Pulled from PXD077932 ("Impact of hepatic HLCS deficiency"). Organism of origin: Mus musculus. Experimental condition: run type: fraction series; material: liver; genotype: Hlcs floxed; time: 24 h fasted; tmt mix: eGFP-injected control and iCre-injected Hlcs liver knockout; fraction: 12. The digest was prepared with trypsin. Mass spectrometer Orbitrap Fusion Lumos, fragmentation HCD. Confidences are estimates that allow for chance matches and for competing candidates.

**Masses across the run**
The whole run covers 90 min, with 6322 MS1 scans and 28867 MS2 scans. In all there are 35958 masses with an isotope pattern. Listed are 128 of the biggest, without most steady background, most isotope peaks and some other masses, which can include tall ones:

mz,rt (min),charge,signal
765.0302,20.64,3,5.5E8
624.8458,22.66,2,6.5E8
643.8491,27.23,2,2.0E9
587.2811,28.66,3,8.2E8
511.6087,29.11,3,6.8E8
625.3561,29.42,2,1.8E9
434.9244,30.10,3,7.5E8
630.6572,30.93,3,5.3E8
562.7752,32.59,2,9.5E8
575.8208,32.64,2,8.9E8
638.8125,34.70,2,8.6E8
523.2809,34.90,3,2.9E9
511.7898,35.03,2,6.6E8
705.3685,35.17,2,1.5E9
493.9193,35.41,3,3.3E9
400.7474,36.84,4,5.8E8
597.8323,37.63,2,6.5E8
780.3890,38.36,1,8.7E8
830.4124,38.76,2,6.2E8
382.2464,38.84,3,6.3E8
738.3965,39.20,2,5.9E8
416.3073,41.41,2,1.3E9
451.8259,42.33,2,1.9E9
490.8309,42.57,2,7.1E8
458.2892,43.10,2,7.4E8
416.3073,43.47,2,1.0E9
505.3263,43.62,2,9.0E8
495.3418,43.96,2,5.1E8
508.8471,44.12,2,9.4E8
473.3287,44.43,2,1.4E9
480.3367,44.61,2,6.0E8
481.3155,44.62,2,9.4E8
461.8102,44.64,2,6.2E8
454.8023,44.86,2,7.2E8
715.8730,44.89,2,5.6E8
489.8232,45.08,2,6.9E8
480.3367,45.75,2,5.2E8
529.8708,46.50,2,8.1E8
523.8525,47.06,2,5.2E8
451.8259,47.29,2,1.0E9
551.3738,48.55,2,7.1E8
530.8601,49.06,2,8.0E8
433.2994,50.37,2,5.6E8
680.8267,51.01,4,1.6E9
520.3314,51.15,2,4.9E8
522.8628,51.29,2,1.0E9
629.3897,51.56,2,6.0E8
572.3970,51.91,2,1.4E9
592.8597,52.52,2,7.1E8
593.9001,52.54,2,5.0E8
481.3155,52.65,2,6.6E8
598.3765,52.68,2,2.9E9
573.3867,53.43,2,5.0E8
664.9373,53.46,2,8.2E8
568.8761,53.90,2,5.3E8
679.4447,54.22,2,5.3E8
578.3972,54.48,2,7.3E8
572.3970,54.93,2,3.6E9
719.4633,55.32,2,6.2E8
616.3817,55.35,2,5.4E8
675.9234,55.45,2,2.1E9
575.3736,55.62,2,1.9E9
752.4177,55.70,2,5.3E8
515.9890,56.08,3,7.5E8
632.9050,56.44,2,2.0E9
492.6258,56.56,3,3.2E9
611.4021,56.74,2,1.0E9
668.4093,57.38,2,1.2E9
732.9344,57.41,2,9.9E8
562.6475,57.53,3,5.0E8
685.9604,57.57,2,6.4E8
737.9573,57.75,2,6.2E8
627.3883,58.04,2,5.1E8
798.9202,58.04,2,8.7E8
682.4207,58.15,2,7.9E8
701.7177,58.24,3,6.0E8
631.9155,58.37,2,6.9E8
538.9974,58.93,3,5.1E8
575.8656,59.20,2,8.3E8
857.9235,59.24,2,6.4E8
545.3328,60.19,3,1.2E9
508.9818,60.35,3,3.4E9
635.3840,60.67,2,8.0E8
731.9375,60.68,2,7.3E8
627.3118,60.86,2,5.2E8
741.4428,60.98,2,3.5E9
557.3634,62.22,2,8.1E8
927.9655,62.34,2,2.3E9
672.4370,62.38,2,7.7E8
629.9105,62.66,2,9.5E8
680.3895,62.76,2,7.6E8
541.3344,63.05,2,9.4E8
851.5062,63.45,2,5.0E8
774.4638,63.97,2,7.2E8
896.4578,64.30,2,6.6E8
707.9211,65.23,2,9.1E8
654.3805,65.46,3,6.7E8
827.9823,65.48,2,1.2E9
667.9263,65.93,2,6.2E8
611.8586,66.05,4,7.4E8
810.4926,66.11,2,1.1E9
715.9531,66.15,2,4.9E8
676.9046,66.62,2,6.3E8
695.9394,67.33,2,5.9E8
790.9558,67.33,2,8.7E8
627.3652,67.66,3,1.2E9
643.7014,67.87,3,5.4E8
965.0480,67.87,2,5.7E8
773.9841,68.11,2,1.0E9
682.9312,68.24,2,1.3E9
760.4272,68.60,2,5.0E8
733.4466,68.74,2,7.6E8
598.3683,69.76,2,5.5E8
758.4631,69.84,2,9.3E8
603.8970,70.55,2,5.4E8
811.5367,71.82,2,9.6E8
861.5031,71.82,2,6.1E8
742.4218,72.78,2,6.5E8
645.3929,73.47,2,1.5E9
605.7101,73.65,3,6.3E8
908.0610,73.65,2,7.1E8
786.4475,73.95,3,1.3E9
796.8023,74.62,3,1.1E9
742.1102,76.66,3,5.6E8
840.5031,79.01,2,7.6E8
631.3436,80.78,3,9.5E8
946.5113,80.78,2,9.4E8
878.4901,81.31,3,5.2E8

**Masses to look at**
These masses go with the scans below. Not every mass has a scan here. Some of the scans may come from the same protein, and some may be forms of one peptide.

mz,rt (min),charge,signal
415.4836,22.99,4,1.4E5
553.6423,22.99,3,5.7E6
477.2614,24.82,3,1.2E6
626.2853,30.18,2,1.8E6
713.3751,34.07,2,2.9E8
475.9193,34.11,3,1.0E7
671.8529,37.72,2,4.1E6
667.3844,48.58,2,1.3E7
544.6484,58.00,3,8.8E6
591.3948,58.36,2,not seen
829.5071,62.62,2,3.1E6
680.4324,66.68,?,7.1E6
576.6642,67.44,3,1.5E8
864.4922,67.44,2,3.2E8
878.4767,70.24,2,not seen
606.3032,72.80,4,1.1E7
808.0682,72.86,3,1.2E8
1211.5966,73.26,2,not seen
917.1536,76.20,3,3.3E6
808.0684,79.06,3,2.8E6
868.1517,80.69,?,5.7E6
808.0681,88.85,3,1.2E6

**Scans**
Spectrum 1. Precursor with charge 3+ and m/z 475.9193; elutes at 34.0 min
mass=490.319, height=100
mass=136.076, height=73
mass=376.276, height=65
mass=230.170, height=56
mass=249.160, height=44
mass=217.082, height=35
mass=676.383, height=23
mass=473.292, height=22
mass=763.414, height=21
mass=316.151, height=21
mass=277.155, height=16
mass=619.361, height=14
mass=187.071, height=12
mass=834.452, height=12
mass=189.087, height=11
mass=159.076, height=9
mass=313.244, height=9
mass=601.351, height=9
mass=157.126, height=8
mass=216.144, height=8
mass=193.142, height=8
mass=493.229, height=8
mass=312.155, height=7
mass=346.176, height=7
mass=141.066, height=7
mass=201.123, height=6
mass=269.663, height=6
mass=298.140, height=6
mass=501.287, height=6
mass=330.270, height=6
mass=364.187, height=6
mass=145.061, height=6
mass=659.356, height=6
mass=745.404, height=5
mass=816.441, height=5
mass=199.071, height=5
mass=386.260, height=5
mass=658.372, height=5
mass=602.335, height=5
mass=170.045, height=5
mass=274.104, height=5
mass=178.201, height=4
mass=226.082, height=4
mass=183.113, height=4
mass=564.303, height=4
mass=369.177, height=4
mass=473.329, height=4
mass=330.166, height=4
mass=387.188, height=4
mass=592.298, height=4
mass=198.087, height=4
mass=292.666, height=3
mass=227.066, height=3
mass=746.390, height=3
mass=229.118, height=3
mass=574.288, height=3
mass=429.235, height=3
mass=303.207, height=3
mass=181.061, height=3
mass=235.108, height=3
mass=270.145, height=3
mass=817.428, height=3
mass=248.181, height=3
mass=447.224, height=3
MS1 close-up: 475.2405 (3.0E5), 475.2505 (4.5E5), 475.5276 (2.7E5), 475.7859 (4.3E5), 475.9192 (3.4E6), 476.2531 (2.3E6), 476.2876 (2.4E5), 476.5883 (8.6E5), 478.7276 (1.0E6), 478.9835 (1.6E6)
Proposed peptide: YLSEVASGENK[+229.1629] - near certain
Fragment matches:
| m/z | ion |
|---|---|
| 136.076 | Imm-Y |
| 141.066 | internal-AS-18 |
| 145.061 | internal-SG |
| 159.076 | internal-AS |
| 183.113 | internal-LS-18 |
| 187.071 | internal-GE |
| 189.087 | internal-SE-28 |
| 199.071 | internal-SE-18 |
| 201.123 | internal-LS |
| 217.082 | internal-SE |
| 229.118 | internal-EV |
| 230.170 | intact tag |
| 249.160 | a_2 |
| 274.104 | internal-SGE |
| 277.155 | b_2 |
| 298.140 | internal-SEV-18 |
| 312.155 | internal-LSE-18 |
| 316.151 | internal-SEV |
| 330.166 | internal-LSE |
| 346.176 | b_3-18 |
| 364.187 | b_3 |
| 376.276 | y_1 |
| 387.188 | internal-SEVA |
| 429.235 | internal-LSEV |
| 473.292 | y_2-17 |
| 490.319 | y_2 |
| 493.229 | b_4 |
| 564.303 | a_5 |
| 574.288 | b_5-18 |
| 592.298 | b_5 |
| 601.351 | y_3-18 |
| 602.335 | y_3-17 |
| 619.361 | y_3 |
| 658.372 | y_4-18 |
| 659.356 | y_4-17 |
| 676.383 | y_4 |
| 745.404 | y_5-18 |
| 746.390 | y_5-17 |
| 763.414 | y_5 |
| 816.441 | y_6-18 |
| 817.428 | y_6-17 |
| 834.452 | y_6 |

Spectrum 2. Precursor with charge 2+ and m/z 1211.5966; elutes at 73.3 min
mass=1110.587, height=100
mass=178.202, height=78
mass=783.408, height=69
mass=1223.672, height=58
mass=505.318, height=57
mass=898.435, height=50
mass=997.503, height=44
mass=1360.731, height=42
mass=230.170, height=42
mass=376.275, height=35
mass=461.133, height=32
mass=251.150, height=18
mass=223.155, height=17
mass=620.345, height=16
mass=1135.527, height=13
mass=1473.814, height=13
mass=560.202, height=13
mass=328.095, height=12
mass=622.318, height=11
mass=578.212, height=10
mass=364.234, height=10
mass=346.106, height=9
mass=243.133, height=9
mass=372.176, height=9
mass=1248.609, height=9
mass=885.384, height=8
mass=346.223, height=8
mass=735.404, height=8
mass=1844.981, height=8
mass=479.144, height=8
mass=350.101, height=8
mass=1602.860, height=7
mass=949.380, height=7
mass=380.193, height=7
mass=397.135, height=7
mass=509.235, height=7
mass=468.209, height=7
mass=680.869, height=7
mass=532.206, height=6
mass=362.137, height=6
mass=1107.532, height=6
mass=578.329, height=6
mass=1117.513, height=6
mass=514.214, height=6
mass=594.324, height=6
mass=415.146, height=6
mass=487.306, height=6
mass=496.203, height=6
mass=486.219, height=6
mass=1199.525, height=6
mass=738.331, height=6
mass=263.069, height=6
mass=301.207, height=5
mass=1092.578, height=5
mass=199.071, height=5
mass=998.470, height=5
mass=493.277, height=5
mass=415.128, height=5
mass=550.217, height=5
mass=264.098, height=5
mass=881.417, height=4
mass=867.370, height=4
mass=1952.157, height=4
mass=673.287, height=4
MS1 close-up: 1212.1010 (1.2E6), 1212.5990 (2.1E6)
Proposed peptide: ESM[+15.9949]DVLEELHILVDYDEK[+229.1629] - near certain
Fragment matches:
| m/z | ion |
|---|---|
| 199.071 | b_2-18 |
| 223.155 | internal-LH-28 |
| 230.170 | intact tag |
| 243.133 | internal-LE |
| 251.150 | internal-LH |
| 263.069 | internal-M[+15.9949]D |
| 346.106 | b_3-18 |
| 350.101 | internal-SM[+15.9949]D |
| 362.137 | internal-M[+15.9949]DV |
| 364.234 | internal-LHI |
| 372.176 | internal-LEE |
| 376.275 | y_1 |
| 380.193 | internal-ELH |
| 415.146 | b_4-64 |
| 461.133 | b_4-18 |
| 479.144 | b_4 |
| 487.306 | y_2-18 |
| 493.277 | internal-ELHI |
| 505.318 | y_2 |
| 509.235 | internal-EELH |
| 514.214 | b_5-64 |
| 550.217 | a_5 |
| 560.202 | b_5-18 |
| 578.212 | b_5 |
| 620.345 | y_3 |
| 673.287 | b_6-18 |
| 680.869 | y_9(2+) |
| 783.408 | y_4 |
| 885.384 | b_8-64 |
| 898.435 | y_5 |
| 949.380 | b_8 |
| 997.503 | y_6 |
| 998.470 | b_9-64 |
| 1092.578 | y_7-18 |
| 1110.587 | y_7 |
| 1135.527 | b_10-64 |
| 1199.525 | b_10 |
| 1223.672 | y_8 |
| 1248.609 | b_11-64 |
| 1360.731 | y_9 |
| 1473.814 | y_10 |
| 1602.860 | y_11 |
| 1844.981 | y_13 |

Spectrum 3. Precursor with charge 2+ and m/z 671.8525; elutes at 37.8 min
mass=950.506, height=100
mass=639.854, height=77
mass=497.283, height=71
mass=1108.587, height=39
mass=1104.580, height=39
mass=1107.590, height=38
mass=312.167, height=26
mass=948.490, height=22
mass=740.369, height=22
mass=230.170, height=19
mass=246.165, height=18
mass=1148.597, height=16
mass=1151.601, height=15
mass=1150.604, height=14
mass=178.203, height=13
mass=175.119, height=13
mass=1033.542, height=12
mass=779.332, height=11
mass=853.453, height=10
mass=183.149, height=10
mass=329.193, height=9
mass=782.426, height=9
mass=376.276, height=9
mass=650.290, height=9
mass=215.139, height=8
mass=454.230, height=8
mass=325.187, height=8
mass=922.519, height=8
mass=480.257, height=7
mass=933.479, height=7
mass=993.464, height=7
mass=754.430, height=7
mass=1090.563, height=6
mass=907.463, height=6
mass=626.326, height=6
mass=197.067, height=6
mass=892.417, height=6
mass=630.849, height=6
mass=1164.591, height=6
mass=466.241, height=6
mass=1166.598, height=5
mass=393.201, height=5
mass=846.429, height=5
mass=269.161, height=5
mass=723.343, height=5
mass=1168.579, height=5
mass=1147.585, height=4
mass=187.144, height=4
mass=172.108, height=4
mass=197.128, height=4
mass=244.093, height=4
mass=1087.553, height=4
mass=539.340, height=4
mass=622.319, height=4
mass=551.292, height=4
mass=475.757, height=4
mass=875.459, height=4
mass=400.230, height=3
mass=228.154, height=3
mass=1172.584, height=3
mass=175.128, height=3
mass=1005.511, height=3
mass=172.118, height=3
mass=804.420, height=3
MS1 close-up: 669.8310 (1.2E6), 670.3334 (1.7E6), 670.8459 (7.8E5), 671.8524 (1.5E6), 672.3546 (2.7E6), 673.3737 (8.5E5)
Proposed peptide: [+229.1629]-M[+31.9898]PINEPAPGR - very likely
Fragment matches:
| m/z | ion |
|---|---|
| 175.119 | y_1 |
| 230.170 | intact tag |
| 312.167 | y_3-17 |
| 325.187 | internal-PIN |
| 329.193 | y_3 |
| 393.201 | b_1 |
| 400.230 | y_4 |
| 454.230 | internal-PINE |
| 475.757 | y_9(2+) |
| 480.257 | y_5-17 |
| 497.283 | y_5 |
| 622.319 | internal-PINEPA |
| 626.326 | y_6 |
| 723.343 | y_7-17 |
| 740.369 | y_7 |
| 846.429 | b_5 |
| 853.453 | y_8 |
| 933.479 | y_9-17 |
| 950.506 | y_9 |
| 1168.579 | b_9 |

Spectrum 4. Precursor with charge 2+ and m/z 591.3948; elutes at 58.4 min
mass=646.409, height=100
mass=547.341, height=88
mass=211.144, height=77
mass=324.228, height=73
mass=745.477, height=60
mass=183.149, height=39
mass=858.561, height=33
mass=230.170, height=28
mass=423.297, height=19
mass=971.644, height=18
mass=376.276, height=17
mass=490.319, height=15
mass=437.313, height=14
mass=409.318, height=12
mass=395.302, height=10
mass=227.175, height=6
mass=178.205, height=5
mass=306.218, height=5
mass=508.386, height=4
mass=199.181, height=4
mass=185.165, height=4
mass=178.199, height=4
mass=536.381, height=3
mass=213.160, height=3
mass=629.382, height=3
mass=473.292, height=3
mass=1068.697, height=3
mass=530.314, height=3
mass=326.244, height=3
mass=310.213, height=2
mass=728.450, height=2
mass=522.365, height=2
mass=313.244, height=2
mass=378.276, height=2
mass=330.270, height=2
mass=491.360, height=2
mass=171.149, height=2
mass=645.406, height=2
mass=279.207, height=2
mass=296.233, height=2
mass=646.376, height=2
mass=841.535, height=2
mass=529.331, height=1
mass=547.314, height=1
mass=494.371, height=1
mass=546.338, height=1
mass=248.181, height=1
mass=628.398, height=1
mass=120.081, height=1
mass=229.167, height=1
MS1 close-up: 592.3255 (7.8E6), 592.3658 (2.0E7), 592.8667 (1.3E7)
Proposed peptide: IPLLVVGNK[+229.1629] - near certain
Fragment matches:
| m/z | ion |
|---|---|
| 183.149 | a_2 |
| 185.165 | internal-LV-28 |
| 199.181 | internal-LL-28 |
| 211.144 | b_2 |
| 213.160 | internal-LV |
| 227.175 | internal-LL |
| 230.170 | intact tag |
| 296.233 | a_3 |
| 306.218 | b_3-18 |
| 324.228 | b_3 |
| 326.244 | internal-LLV |
| 376.276 | y_1 |
| 409.318 | a_4 |
| 423.297 | internal-PLLV |
| 437.313 | b_4 |
| 473.292 | y_2-17 |
| 490.319 | y_2 |
| 508.386 | a_5 |
| 522.365 | internal-PLLVV |
| 529.331 | y_3-18 |
| 530.314 | y_3-17 |
| 536.381 | b_5 |
| 547.341 | y_3 |
| 628.398 | y_4-18 |
| 629.382 | y_4-17 |
| 646.409 | y_4 |
| 728.450 | y_5-17 |
| 745.477 | y_5 |
| 841.535 | y_6-17 |
| 858.561 | y_6 |
| 971.644 | y_7 |
| 1068.697 | y_8 |

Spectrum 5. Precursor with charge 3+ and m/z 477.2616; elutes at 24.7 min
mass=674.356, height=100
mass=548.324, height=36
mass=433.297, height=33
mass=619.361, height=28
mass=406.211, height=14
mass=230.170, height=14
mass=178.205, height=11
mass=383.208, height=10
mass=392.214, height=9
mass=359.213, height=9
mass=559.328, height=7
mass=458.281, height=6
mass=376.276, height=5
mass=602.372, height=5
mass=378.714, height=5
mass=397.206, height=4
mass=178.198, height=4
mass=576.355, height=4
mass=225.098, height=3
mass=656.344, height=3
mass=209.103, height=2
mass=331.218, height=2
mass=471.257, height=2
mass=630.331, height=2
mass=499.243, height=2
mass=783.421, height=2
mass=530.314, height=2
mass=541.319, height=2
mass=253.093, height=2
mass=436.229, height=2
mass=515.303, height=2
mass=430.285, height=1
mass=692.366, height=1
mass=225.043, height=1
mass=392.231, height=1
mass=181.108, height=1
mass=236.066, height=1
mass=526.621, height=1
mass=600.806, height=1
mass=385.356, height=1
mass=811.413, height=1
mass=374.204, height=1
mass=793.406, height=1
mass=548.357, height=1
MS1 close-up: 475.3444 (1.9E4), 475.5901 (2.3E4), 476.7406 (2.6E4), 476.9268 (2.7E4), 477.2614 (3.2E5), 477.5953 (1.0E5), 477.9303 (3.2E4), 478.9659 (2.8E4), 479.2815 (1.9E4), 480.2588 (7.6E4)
Proposed peptide: [+229.1629]-EVTDHADGK[+229.1629] - near certain
Fragment matches:
| m/z | ion |
|---|---|
| 181.108 | internal-HA-28 |
| 209.103 | internal-HA |
| 225.098 | internal-DH-28 |
| 230.170 | intact tag |
| 253.093 | internal-DH |
| 331.218 | a_1 |
| 359.213 | b_1 |
| 376.276 | y_1 |
| 378.714 | y_5(2+) |
| 397.206 | b_5-18(2+) |
| 406.211 | b_5(2+) |
| 430.285 | a_2 |
| 433.297 | y_2 |
| 436.229 | y_6(2+) |
| 458.281 | b_2 |
| 471.257 | prec-18(3+) |
| 499.243 | b_7(2+) |
| 530.314 | y_3-18 |
| 541.319 | b_3-18 |
| 548.324 | y_3 |
| 559.328 | b_3 |
| 619.361 | y_4 |
| 656.344 | b_4-18 |
| 674.356 | b_4 |
| 783.421 | a_5 |
| 793.406 | b_5-18 |
| 811.413 | b_5 |

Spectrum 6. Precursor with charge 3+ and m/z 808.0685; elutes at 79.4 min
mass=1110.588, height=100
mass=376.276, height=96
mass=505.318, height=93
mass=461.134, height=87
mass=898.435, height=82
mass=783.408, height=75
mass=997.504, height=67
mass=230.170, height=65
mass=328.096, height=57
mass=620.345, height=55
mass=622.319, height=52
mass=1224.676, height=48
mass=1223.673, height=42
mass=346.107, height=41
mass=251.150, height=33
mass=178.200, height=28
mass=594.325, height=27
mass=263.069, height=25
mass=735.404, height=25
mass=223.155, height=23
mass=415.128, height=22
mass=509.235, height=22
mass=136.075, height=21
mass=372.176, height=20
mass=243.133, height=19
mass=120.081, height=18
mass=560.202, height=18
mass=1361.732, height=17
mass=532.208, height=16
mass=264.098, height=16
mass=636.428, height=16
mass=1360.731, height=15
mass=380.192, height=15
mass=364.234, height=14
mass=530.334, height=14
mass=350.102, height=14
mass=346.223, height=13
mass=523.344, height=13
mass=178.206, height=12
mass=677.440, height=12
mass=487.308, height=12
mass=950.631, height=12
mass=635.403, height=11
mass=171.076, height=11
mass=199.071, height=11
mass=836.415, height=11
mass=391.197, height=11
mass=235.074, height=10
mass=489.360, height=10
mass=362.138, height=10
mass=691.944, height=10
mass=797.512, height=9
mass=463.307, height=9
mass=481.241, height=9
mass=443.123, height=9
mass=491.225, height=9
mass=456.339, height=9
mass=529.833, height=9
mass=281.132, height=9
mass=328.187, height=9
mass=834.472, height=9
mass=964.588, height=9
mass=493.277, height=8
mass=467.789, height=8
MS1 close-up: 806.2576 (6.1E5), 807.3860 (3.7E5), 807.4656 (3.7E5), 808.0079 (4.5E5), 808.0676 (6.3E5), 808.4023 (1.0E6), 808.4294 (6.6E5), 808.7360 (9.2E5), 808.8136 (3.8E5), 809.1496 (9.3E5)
The same neutral mass as scan 2, in a different charge state, but 6 min later. Recurring here: that scan's y_2, y_3, y_4, y_5, y_6, y_7, y_8 and y_9.
Proposed peptide: ESM[+15.9949]DVLEELHILVDYDEK[+229.1629] - near certain
Fragment matches:
| m/z | ion |
|---|---|
| 136.075 | Imm-Y |
| 199.071 | b_2-18 |
| 223.155 | internal-LH-28 |
| 230.170 | intact tag |
| 235.074 | internal-SM[+15.9949] |
| 243.133 | internal-LE |
| 251.150 | internal-LH |
| 263.069 | internal-M[+15.9949]D |
| 328.187 | internal-DVL |
| 346.107 | b_3-18 |
| 350.102 | internal-SM[+15.9949]D |
| 362.138 | internal-M[+15.9949]DV |
| 364.234 | internal-LHI |
| 372.176 | internal-LEE |
| 376.276 | y_1 |
| 380.192 | internal-ELH |
| 461.134 | b_4-18 |
| 487.308 | y_2-18 |
| 493.277 | internal-ELHI |
| 505.318 | y_2 |
| 509.235 | internal-EELH |
| 560.202 | b_5-18 |
| 620.345 | y_3 |
| 783.408 | y_4 |
| 898.435 | y_5 |
| 997.504 | y_6 |
| 1110.588 | y_7 |
| 1223.673 | y_8 |
| 1224.676 | y_8+i |
| 1360.731 | y_9 |
| 1361.732 | y_9+i |

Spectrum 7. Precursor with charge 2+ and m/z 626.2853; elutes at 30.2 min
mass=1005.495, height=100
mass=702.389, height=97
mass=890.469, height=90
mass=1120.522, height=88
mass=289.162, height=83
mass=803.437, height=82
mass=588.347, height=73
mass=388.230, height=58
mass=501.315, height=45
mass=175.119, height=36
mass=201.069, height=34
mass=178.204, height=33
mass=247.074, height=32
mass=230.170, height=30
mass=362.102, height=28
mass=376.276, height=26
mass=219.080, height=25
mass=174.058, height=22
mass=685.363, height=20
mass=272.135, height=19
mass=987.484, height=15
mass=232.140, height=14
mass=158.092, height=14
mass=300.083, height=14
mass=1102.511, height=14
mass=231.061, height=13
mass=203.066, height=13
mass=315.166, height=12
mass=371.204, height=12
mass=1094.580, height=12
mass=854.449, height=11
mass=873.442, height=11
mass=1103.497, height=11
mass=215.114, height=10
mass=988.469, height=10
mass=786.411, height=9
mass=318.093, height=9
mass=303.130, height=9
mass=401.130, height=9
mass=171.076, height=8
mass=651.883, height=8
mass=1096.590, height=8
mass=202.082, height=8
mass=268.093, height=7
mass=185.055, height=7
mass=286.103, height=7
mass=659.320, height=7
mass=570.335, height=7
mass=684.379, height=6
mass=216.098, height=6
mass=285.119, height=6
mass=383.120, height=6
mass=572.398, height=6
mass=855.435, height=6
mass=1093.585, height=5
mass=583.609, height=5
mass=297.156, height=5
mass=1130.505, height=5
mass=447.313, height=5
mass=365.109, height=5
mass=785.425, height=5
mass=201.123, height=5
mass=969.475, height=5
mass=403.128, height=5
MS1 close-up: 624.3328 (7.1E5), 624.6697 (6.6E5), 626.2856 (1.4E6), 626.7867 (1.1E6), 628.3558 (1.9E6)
Proposed peptide: MDDSTNSLVGGR - near certain
Fragment matches:
| m/z | ion |
|---|---|
| 158.092 | y_1-17 |
| 175.119 | y_1 |
| 185.055 | internal-DS-18 |
| 201.123 | internal-SL |
| 202.082 | internal-NS |
| 203.066 | internal-DS |
| 215.114 | y_2-17 |
| 216.098 | internal-TN |
| 219.080 | a_2 |
| 231.061 | internal-DD |
| 232.140 | y_2 |
| 247.074 | b_2 |
| 272.135 | y_3-17 |
| 285.119 | internal-STN-18 |
| 289.162 | y_3 |
| 297.156 | internal-NSL-18 |
| 300.083 | internal-DDS-18 |
| 303.130 | internal-STN |
| 315.166 | internal-NSL |
| 318.093 | internal-DDS |
| 362.102 | b_3 |
| 371.204 | y_4-17 |
| 388.230 | y_4 |
| 501.315 | y_5 |
| 570.335 | y_6-18 |
| 588.347 | y_6 |
| 684.379 | y_7-18 |
| 685.363 | y_7-17 |
| 702.389 | y_7 |
| 785.425 | y_8-18 |
| 786.411 | y_8-17 |
| 803.437 | y_8 |
| 873.442 | y_9-17 |
| 890.469 | y_9 |
| 987.484 | y_10-18 |
| 988.469 | y_10-17 |
| 1005.495 | y_10 |
| 1102.511 | y_11-18 |
| 1103.497 | y_11-17 |
| 1120.522 | y_11 |

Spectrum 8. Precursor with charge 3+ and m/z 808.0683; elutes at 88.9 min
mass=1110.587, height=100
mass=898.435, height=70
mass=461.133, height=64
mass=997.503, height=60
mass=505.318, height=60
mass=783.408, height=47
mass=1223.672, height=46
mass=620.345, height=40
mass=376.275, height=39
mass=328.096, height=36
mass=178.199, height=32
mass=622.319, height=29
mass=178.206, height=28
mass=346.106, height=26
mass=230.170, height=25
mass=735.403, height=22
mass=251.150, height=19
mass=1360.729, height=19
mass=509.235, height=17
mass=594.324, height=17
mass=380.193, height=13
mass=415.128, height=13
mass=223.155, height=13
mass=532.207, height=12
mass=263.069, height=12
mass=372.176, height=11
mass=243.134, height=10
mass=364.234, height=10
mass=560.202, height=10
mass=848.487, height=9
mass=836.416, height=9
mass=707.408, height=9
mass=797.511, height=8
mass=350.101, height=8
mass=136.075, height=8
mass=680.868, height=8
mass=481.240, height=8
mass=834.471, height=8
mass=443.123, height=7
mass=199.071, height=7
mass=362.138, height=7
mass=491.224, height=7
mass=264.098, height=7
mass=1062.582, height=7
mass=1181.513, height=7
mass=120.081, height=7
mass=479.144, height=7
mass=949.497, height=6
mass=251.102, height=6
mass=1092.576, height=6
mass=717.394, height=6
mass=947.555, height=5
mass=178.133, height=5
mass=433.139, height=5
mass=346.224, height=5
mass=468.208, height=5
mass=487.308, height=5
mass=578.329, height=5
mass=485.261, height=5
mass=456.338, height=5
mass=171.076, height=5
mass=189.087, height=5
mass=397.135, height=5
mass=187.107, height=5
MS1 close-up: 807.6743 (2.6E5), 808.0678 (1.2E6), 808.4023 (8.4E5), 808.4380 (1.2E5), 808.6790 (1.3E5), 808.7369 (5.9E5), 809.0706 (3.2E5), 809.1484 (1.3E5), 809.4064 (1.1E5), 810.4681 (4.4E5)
The same precursor as scan 6, but 9 min later. Recurring here: scan 6's y_2, y_3, y_4, y_5, y_6, y_7, y_8 and y_9.
Proposed peptide: ESM[+15.9949]DVLEELHILVDYDEK[+229.1629] - near certain
Fragment matches:
| m/z | ion |
|---|---|
| 136.075 | Imm-Y |
| 189.087 | a_2 |
| 199.071 | b_2-18 |
| 223.155 | internal-LH-28 |
| 230.170 | intact tag |
| 243.134 | internal-LE |
| 251.150 | internal-LH |
| 263.069 | internal-M[+15.9949]D |
| 346.106 | b_3-18 |
| 350.101 | internal-SM[+15.9949]D |
| 362.138 | internal-M[+15.9949]DV |
| 364.234 | internal-LHI |
| 372.176 | internal-LEE |
| 376.275 | y_1 |
| 380.193 | internal-ELH |
| 461.133 | b_4-18 |
| 479.144 | b_4 |
| 485.261 | internal-LEEL |
| 487.308 | y_2-18 |
| 505.318 | y_2 |
| 509.235 | internal-EELH |
| 560.202 | b_5-18 |
| 620.345 | y_3 |
| 680.868 | y_9(2+) |
| 783.408 | y_4 |
| 898.435 | y_5 |
| 997.503 | y_6 |
| 1092.576 | y_7-18 |
| 1110.587 | y_7 |
| 1181.513 | b_10-18 |
| 1223.672 | y_8 |
| 1360.729 | y_9 |

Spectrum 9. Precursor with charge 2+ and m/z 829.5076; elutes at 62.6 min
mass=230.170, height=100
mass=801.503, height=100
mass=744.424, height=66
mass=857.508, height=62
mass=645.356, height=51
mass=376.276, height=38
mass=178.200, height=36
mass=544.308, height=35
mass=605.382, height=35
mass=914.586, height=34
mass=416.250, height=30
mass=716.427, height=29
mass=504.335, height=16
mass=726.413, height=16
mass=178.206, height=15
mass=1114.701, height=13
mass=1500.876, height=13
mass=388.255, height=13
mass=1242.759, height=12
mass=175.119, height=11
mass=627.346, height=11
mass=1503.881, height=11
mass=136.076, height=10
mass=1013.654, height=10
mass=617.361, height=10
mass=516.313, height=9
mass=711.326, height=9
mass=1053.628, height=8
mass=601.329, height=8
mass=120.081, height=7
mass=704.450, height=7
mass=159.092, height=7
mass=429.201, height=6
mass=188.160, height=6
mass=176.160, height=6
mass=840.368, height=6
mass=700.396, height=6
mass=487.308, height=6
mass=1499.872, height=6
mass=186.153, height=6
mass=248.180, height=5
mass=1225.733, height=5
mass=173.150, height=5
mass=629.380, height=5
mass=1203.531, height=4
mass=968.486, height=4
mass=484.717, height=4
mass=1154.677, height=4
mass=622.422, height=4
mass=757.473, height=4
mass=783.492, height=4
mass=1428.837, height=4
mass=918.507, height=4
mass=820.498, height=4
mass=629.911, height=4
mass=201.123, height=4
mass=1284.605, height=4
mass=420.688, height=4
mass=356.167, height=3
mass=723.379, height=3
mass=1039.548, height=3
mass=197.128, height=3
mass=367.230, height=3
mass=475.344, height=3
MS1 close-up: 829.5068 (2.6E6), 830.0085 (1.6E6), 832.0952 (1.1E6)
Proposed peptide: [+229.1629]-WQTVLPVTQK[+229.1629] - near certain
Fragment matches:
| m/z | ion |
|---|---|
| 159.092 | Imm-W |
| 197.128 | internal-PV |
| 201.123 | internal-TV |
| 230.170 | intact tag |
| 376.276 | y_1 |
| 388.255 | a_1 |
| 416.250 | b_1 |
| 487.308 | y_2-17 |
| 504.335 | y_2 |
| 516.313 | a_2 |
| 544.308 | b_2 |
| 605.382 | y_3 |
| 617.361 | a_3 |
| 627.346 | b_3-18 |
| 645.356 | b_3 |
| 704.450 | y_4 |
| 716.427 | a_4 |
| 726.413 | b_4-18 |
| 744.424 | b_4 |
| 783.492 | y_5-18 |
| 801.503 | y_5 |
| 820.498 | prec-18(2+) |
| 857.508 | b_5 |
| 914.586 | y_6 |
| 1013.654 | y_7 |
| 1053.628 | b_7 |
| 1114.701 | y_8 |
| 1154.677 | b_8 |
| 1225.733 | y_9-17 |
| 1242.759 | y_9 |

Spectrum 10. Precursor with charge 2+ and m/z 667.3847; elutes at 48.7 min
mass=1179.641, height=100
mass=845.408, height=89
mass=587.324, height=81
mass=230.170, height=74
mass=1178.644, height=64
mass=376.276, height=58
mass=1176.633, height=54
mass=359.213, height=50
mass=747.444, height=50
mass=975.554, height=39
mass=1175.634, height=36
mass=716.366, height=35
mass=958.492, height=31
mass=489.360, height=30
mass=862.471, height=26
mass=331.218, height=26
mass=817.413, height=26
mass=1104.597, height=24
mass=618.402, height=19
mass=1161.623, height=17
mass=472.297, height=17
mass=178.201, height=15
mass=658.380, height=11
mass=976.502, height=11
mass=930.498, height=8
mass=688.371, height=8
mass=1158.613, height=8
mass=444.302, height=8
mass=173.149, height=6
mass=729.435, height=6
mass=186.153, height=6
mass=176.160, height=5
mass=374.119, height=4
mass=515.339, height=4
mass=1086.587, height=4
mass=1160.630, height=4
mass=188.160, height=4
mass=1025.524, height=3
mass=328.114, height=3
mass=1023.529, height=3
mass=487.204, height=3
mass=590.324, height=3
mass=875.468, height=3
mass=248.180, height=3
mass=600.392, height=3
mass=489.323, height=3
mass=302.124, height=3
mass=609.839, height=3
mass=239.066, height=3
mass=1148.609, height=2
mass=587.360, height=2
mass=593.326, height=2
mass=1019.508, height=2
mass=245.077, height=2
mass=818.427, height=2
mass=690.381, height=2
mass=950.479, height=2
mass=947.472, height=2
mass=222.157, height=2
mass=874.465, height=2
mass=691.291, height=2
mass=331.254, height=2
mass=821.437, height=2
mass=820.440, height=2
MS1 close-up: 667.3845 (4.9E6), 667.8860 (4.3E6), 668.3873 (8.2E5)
Proposed peptide: [+229.1629]-ELDEEIK[+229.1629] - very likely; else [+229.1629]-EIDEELK[+229.1629] - long shot
Fragment matches for the leading candidate:
| m/z | ion |
|---|---|
| 230.170 | intact tag |
| 245.077 | internal-DE |
| 331.218 | a_1 |
| 359.213 | b_1 |
| 374.119 | internal-DEE |
| 376.276 | y_1 |
| 444.302 | a_2 |
| 472.297 | b_2 |
| 487.204 | internal-LDEE |
| 489.360 | y_2 |
| 587.324 | b_3 |
| 600.392 | y_3-18 |
| 618.402 | y_3 |
| 658.380 | prec-18(2+) |
| 688.371 | a_4 |
| 716.366 | b_4 |
| 729.435 | y_4-18 |
| 747.444 | y_4 |
| 817.413 | a_5 |
| 845.408 | b_5 |
| 862.471 | y_5 |
| 930.498 | a_6 |
| 958.492 | b_6 |
| 975.554 | y_6 |

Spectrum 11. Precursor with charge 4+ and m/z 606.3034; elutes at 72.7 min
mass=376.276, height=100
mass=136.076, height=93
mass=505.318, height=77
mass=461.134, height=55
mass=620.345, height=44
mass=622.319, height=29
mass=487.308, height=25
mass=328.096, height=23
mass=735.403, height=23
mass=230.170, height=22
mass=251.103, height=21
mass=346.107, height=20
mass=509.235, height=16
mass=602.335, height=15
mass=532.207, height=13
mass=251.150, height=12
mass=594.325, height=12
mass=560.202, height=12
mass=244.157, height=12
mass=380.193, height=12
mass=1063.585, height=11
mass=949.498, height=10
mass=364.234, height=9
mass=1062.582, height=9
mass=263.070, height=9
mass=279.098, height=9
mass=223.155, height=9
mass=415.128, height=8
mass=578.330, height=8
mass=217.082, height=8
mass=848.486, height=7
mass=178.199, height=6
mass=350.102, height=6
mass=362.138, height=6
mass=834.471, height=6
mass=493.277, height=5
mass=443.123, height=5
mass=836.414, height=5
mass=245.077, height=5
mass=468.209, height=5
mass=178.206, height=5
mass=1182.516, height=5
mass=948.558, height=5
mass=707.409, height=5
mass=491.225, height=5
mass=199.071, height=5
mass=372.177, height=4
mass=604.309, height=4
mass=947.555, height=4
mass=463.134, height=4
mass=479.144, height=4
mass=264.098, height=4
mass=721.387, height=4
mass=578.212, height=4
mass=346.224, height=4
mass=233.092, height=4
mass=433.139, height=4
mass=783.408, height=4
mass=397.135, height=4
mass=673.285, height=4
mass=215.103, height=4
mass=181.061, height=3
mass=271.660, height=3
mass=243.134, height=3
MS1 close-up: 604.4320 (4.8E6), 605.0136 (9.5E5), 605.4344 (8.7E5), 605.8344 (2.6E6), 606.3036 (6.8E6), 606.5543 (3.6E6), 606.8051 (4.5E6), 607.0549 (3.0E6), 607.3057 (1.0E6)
Same neutral mass as scan 6, at another charge, but 7 min earlier. Recurring here: that scan's y_1, y_2, y_3 and y_4.
Proposed peptide: ESM[+15.9949]DVLEELHILVDYDEK[+229.1629] - very likely
Fragment matches:
| m/z | ion |
|---|---|
| 136.076 | Imm-Y |
| 199.071 | b_2-18 |
| 215.103 | internal-DV |
| 217.082 | b_2 |
| 223.155 | internal-LH-28 |
| 230.170 | intact tag |
| 243.134 | internal-LE |
| 244.157 | y_2-18(2+) |
| 245.077 | internal-DE |
| 251.103 | internal-DY-28 |
| 251.150 | internal-LH |
| 263.070 | internal-M[+15.9949]D |
| 279.098 | internal-DY |
| 346.107 | b_3-18 |
| 350.102 | internal-SM[+15.9949]D |
| 362.138 | internal-M[+15.9949]DV |
| 364.234 | internal-LHI |
| 372.177 | internal-LEE |
| 376.276 | y_1 |
| 380.193 | internal-ELH |
| 461.134 | b_4-18 |
| 479.144 | b_4 |
| 487.308 | y_2-18 |
| 493.277 | internal-ELHI |
| 505.318 | y_2 |
| 509.235 | internal-EELH |
| 560.202 | b_5-18 |
| 578.212 | b_5 |
| 602.335 | y_3-18 |
| 620.345 | y_3 |
| 673.285 | b_6-18 |
| 783.408 | y_4 |

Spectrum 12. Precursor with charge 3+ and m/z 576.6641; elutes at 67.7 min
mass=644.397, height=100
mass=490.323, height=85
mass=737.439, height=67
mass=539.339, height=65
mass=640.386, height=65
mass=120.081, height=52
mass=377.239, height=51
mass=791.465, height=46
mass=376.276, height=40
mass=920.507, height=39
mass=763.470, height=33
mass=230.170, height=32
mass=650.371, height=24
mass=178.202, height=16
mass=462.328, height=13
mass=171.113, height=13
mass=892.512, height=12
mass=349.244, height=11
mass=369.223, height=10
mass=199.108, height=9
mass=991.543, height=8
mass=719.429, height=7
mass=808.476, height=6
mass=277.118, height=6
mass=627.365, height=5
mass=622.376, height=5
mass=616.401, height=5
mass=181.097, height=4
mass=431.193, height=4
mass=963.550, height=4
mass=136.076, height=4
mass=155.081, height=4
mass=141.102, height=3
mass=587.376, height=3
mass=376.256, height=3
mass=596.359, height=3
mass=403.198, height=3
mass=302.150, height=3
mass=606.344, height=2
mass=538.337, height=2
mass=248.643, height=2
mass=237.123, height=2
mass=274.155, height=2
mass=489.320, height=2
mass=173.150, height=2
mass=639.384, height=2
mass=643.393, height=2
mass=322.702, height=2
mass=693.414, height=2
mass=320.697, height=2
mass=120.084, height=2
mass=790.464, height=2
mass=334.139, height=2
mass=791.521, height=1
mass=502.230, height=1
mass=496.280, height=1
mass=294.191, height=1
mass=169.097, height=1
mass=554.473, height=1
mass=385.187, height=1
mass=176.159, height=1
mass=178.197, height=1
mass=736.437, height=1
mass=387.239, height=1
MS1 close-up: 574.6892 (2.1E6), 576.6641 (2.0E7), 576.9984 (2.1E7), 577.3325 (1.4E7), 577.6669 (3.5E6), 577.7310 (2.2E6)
Proposed peptide: [+229.1629]-FLPGFEAPTYK[+229.1629] - near certain
Fragment matches:
| m/z | ion |
|---|---|
| 120.081 | Imm-F |
| 136.076 | Imm-Y |
| 141.102 | internal-AP-28 |
| 155.081 | internal-PG |
| 169.097 | internal-AP |
| 171.113 | internal-PT-28 |
| 181.097 | internal-PT-18 |
| 199.108 | internal-PT |
| 230.170 | intact tag |
| 277.118 | internal-FE |
| 302.150 | internal-PGF |
| 320.697 | y_3(2+) |
| 334.139 | internal-GFE |
| 349.244 | a_1 |
| 369.223 | y_4(2+) |
| 376.276 | y_1 |
| 377.239 | b_1 |
| 431.193 | internal-PGFE |
| 462.328 | a_2 |
| 490.323 | b_2 |
| 502.230 | internal-PGFEA |
| 539.339 | y_2 |
| 587.376 | b_3 |
| 616.401 | a_4 |
| 622.376 | y_3-18 |
| 640.386 | y_3 |
| 644.397 | b_4 |
| 719.429 | y_4-18 |
| 737.439 | y_4 |
| 763.470 | a_5 |
| 790.464 | y_5-18 |
| 791.465 | b_5 |
| 808.476 | y_5 |
| 892.512 | a_6 |
| 920.507 | b_6 |
| 963.550 | a_7 |
| 991.543 | b_7 |

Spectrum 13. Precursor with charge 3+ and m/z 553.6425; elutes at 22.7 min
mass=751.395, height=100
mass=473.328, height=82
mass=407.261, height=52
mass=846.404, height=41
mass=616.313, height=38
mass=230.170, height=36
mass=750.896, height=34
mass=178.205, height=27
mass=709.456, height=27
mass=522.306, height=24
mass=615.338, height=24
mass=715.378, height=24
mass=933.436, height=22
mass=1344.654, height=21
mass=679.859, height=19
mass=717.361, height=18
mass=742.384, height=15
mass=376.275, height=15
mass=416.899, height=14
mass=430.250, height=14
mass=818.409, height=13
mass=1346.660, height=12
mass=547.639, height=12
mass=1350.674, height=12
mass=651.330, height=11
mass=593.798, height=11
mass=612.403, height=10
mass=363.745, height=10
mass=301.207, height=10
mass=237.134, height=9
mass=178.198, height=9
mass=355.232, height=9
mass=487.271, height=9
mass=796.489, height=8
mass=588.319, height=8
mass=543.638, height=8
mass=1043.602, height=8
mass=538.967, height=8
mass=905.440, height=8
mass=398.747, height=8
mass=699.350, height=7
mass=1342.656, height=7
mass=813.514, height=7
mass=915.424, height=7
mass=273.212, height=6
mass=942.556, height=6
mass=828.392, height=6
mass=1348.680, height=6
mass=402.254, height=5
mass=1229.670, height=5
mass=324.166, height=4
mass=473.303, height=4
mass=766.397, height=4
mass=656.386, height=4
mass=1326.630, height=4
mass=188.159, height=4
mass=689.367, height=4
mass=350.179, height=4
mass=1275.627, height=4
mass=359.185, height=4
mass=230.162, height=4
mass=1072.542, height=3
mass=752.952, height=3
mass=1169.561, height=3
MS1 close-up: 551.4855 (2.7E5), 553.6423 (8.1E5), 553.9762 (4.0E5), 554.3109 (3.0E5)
Proposed peptide: [+229.1629]-AEGETESPRPK[+229.1629] - near certain
Fragment matches:
| m/z | ion |
|---|---|
| 230.170 | intact tag |
| 273.212 | a_1 |
| 301.207 | b_1 |
| 355.232 | y_4-17(2+) |
| 363.745 | y_4(2+) |
| 376.275 | y_1 |
| 398.747 | y_5-17(2+) |
| 402.254 | a_2 |
| 407.261 | y_5(2+) |
| 430.250 | b_2 |
| 473.328 | y_2 |
| 487.271 | b_3 |
| 522.306 | y_7(2+) |
| 547.639 | prec-18(3+) |
| 588.319 | a_4 |
| 593.798 | b_9(2+) |
| 612.403 | y_3-17 |
| 615.338 | y_9(2+) |
| 616.313 | b_4 |
| 679.859 | y_10(2+) |
| 689.367 | a_5 |
| 699.350 | b_5-18 |
| 709.456 | y_4-17 |
| 717.361 | b_5 |
| 796.489 | y_5-17 |
| 813.514 | y_5 |
| 818.409 | a_6 |
| 828.392 | b_6-18 |
| 846.404 | b_6 |
| 905.440 | a_7 |
| 915.424 | b_7-18 |
| 933.436 | b_7 |
| 942.556 | y_6 |
| 1043.602 | y_7 |
| 1169.561 | b_9-17 |
| 1229.670 | y_9 |

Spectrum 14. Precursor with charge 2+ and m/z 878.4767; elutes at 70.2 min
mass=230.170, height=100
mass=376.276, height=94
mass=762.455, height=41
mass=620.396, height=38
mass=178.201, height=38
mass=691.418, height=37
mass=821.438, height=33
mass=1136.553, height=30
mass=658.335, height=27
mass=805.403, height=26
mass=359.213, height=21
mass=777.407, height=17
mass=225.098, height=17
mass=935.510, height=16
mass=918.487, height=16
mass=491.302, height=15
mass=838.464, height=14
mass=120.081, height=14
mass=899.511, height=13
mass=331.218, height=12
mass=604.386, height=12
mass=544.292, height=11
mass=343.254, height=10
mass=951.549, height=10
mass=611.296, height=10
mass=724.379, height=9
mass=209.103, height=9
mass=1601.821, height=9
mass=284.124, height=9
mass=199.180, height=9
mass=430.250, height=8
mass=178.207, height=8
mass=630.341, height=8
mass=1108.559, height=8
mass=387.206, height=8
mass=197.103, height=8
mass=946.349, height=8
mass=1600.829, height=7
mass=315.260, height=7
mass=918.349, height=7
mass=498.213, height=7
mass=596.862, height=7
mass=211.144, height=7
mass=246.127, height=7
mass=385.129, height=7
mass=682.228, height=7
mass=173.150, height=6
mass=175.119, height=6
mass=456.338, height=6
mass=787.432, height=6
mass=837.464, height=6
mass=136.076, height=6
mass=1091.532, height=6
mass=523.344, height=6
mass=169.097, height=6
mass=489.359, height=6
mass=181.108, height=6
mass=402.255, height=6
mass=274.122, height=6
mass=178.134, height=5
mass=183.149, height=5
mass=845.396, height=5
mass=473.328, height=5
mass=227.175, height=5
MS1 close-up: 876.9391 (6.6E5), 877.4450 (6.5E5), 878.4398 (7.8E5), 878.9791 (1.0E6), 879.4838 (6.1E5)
Proposed peptide: [+229.1629]-EANNFLW[+31.9898]PFK[+229.1629] - very likely
Fragment matches:
| m/z | ion |
|---|---|
| 120.081 | Imm-F |
| 230.170 | intact tag |
| 331.218 | a_1 |
| 359.213 | b_1 |
| 376.276 | y_1 |
| 402.255 | a_2 |
| 430.250 | b_2 |
| 523.344 | y_2 |
| 544.292 | b_3 |
| 620.396 | y_3 |
| 630.341 | a_4 |
| 658.335 | b_4 |
| 777.407 | a_5 |
| 805.403 | b_5 |
| 821.438 | y_4-17 |
| 838.464 | y_4 |
| 918.487 | b_6 |
| 951.549 | y_5 |
| 1108.559 | a_7 |
| 1136.553 | b_7 |

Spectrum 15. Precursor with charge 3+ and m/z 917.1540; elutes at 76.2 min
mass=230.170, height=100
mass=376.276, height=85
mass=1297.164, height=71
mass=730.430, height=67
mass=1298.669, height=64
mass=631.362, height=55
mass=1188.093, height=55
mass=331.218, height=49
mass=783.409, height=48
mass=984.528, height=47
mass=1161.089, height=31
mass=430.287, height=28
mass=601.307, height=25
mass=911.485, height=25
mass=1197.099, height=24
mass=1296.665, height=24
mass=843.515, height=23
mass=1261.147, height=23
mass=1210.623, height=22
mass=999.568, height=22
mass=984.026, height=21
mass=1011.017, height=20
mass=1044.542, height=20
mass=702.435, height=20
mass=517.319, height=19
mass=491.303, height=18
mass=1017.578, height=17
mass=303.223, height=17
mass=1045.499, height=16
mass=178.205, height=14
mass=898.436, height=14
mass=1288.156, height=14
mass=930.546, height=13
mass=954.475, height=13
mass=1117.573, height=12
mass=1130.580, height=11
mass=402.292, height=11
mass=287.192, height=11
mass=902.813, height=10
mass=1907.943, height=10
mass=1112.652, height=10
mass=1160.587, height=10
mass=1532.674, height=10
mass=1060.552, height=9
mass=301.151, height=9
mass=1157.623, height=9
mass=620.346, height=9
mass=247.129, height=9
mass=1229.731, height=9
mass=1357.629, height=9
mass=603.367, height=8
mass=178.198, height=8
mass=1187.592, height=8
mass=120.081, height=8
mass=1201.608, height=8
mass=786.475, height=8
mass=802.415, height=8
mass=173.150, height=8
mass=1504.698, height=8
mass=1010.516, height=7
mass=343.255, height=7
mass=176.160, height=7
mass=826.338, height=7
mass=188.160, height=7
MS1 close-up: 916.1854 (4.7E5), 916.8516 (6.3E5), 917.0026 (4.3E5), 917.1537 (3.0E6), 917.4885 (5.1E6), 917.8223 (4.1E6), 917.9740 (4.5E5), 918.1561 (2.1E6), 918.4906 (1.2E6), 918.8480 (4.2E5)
Proposed peptide: [+229.1629]-TVSNVISSIVFGDRFDYEDK[+229.1629] - near certain
Fragment matches:
| m/z | ion |
|---|---|
| 120.081 | Imm-F |
| 230.170 | intact tag |
| 301.151 | internal-VSN |
| 303.223 | a_1 |
| 331.218 | b_1 |
| 376.276 | y_1 |
| 402.292 | a_2 |
| 430.287 | b_2 |
| 491.303 | y_2 |
| 517.319 | b_3 |
| 601.307 | y_7(2+) |
| 603.367 | a_4 |
| 620.346 | y_3 |
| 631.362 | b_4 |
| 702.435 | a_5 |
| 730.430 | b_5 |
| 783.409 | y_4 |
| 843.515 | b_6 |
| 898.436 | y_5 |
| 911.485 | prec-17(3+) |
| 930.546 | b_7 |
| 984.026 | b_16(2+) |
| 984.528 | b_16(2+)+i |
| 999.568 | b_8-18 |
| 1010.516 | y_15(2+) |
| 1017.578 | b_8 |
| 1045.499 | y_6 |
| 1112.652 | b_9-18 |
| 1160.587 | y_18(2+) |
| 1187.592 | b_19(2+) |
| 1201.608 | y_7 |
| 1229.731 | b_10 |

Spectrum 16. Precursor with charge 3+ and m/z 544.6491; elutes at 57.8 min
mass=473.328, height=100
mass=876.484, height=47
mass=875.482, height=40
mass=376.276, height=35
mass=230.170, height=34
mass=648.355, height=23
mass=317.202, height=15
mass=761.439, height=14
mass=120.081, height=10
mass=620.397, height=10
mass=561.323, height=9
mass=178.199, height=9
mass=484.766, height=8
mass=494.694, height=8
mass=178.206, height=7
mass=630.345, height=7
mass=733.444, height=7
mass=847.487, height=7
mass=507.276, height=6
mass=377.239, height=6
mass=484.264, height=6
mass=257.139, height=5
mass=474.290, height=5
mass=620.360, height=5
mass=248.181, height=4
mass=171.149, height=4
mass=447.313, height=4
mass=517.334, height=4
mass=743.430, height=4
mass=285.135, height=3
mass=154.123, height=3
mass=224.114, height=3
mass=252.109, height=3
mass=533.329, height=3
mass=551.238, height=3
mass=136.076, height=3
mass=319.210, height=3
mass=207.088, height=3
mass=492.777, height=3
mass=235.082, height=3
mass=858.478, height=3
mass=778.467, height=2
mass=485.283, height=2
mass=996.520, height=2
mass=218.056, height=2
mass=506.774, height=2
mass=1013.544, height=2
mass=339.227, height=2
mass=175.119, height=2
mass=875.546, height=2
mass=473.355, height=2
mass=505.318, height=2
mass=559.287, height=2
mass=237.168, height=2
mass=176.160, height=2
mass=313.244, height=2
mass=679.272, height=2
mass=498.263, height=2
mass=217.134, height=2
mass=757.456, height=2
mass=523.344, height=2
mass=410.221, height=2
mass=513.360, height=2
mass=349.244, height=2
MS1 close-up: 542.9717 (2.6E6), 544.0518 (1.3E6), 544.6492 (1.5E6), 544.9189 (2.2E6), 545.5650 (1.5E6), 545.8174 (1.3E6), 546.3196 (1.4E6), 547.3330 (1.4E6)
Proposed peptide: [+229.1629]-SPFSLNHFPK[+229.1629] - near certain
Fragment matches:
| m/z | ion |
|---|---|
| 120.081 | Imm-F |
| 224.114 | internal-NH-28 |
| 230.170 | intact tag |
| 237.168 | y_2(2+) |
| 252.109 | internal-NH |
| 257.139 | internal-HF-28 |
| 285.135 | internal-HF |
| 317.202 | b_1 |
| 376.276 | y_1 |
| 473.328 | y_2 |
| 498.263 | b_7-17(2+) |
| 506.774 | b_7(2+) |
| 533.329 | a_3 |
| 559.287 | internal-PFSLN |
| 561.323 | b_3 |
| 620.360 | a_4 |
| 620.397 | y_3 |
| 630.345 | b_4-18 |
| 648.355 | b_4 |
| 733.444 | a_5 |
| 743.430 | b_5-18 |
| 757.456 | y_4 |
| 761.439 | b_5 |
| 847.487 | a_6 |
| 875.482 | b_6 |

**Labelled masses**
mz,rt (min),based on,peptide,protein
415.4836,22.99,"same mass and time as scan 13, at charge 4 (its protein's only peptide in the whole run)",[+229.1629]-AEGETESPRPK[+229.1629],Insig2 (rests on one peptide)
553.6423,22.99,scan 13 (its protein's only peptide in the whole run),[+229.1629]-AEGETESPRPK[+229.1629],Insig2 (rests on one peptide)
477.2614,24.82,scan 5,[+229.1629]-EVTDHADGK[+229.1629],Gys2
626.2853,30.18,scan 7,MDDSTNSLVGGR,Stbd1
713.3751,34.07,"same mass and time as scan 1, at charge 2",YLSEVASGENK[+229.1629],Ywhab
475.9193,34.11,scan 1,YLSEVASGENK[+229.1629],Ywhab
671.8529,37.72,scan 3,[+229.1629]-M[+31.9898]PINEPAPGR,Hpd
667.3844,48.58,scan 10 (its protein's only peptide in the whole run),[+229.1629]-ELDEEIK[+229.1629],Nmi (rests on one peptide)
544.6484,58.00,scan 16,[+229.1629]-SPFSLNHFPK[+229.1629],Gys2
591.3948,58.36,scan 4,IPLLVVGNK[+229.1629],Ralb
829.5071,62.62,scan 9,[+229.1629]-WQTVLPVTQK[+229.1629],Ttc38
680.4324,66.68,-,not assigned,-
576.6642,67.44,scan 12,[+229.1629]-FLPGFEAPTYK[+229.1629],Hpd
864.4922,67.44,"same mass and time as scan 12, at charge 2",[+229.1629]-FLPGFEAPTYK[+229.1629],Hpd
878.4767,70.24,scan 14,[+229.1629]-EANNFLW[+31.9898]PFK[+229.1629],Rpl7
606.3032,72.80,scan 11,ESM[+15.9949]DVLEELHILVDYDEK[+229.1629],Hpd
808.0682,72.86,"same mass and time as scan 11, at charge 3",ESM[+15.9949]DVLEELHILVDYDEK[+229.1629],Hpd
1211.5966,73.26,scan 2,ESM[+15.9949]DVLEELHILVDYDEK[+229.1629],Hpd
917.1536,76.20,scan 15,[+229.1629]-TVSNVISSIVFGDRFDYEDK[+229.1629],Cyp2a4 (or a close relative)
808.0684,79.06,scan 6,ESM[+15.9949]DVLEELHILVDYDEK[+229.1629],Hpd
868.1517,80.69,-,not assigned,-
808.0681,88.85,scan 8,ESM[+15.9949]DVLEELHILVDYDEK[+229.1629],Hpd

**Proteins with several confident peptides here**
- Scans 2, 3, 6, 8, 11 and 12: 3 peptides of 4-hydroxyphenylpyruvate dioxygenase (Hpd, P49429). These scans cover residues 156-166, 238-247 and 312-329 of its 393 residues.
- Scans 5 and 16: 2 peptides of Glycogen [starch] synthase, liver (Gys2, Q8VCB3). These scans cover residues 165-173 and 684-693 of its 704 residues.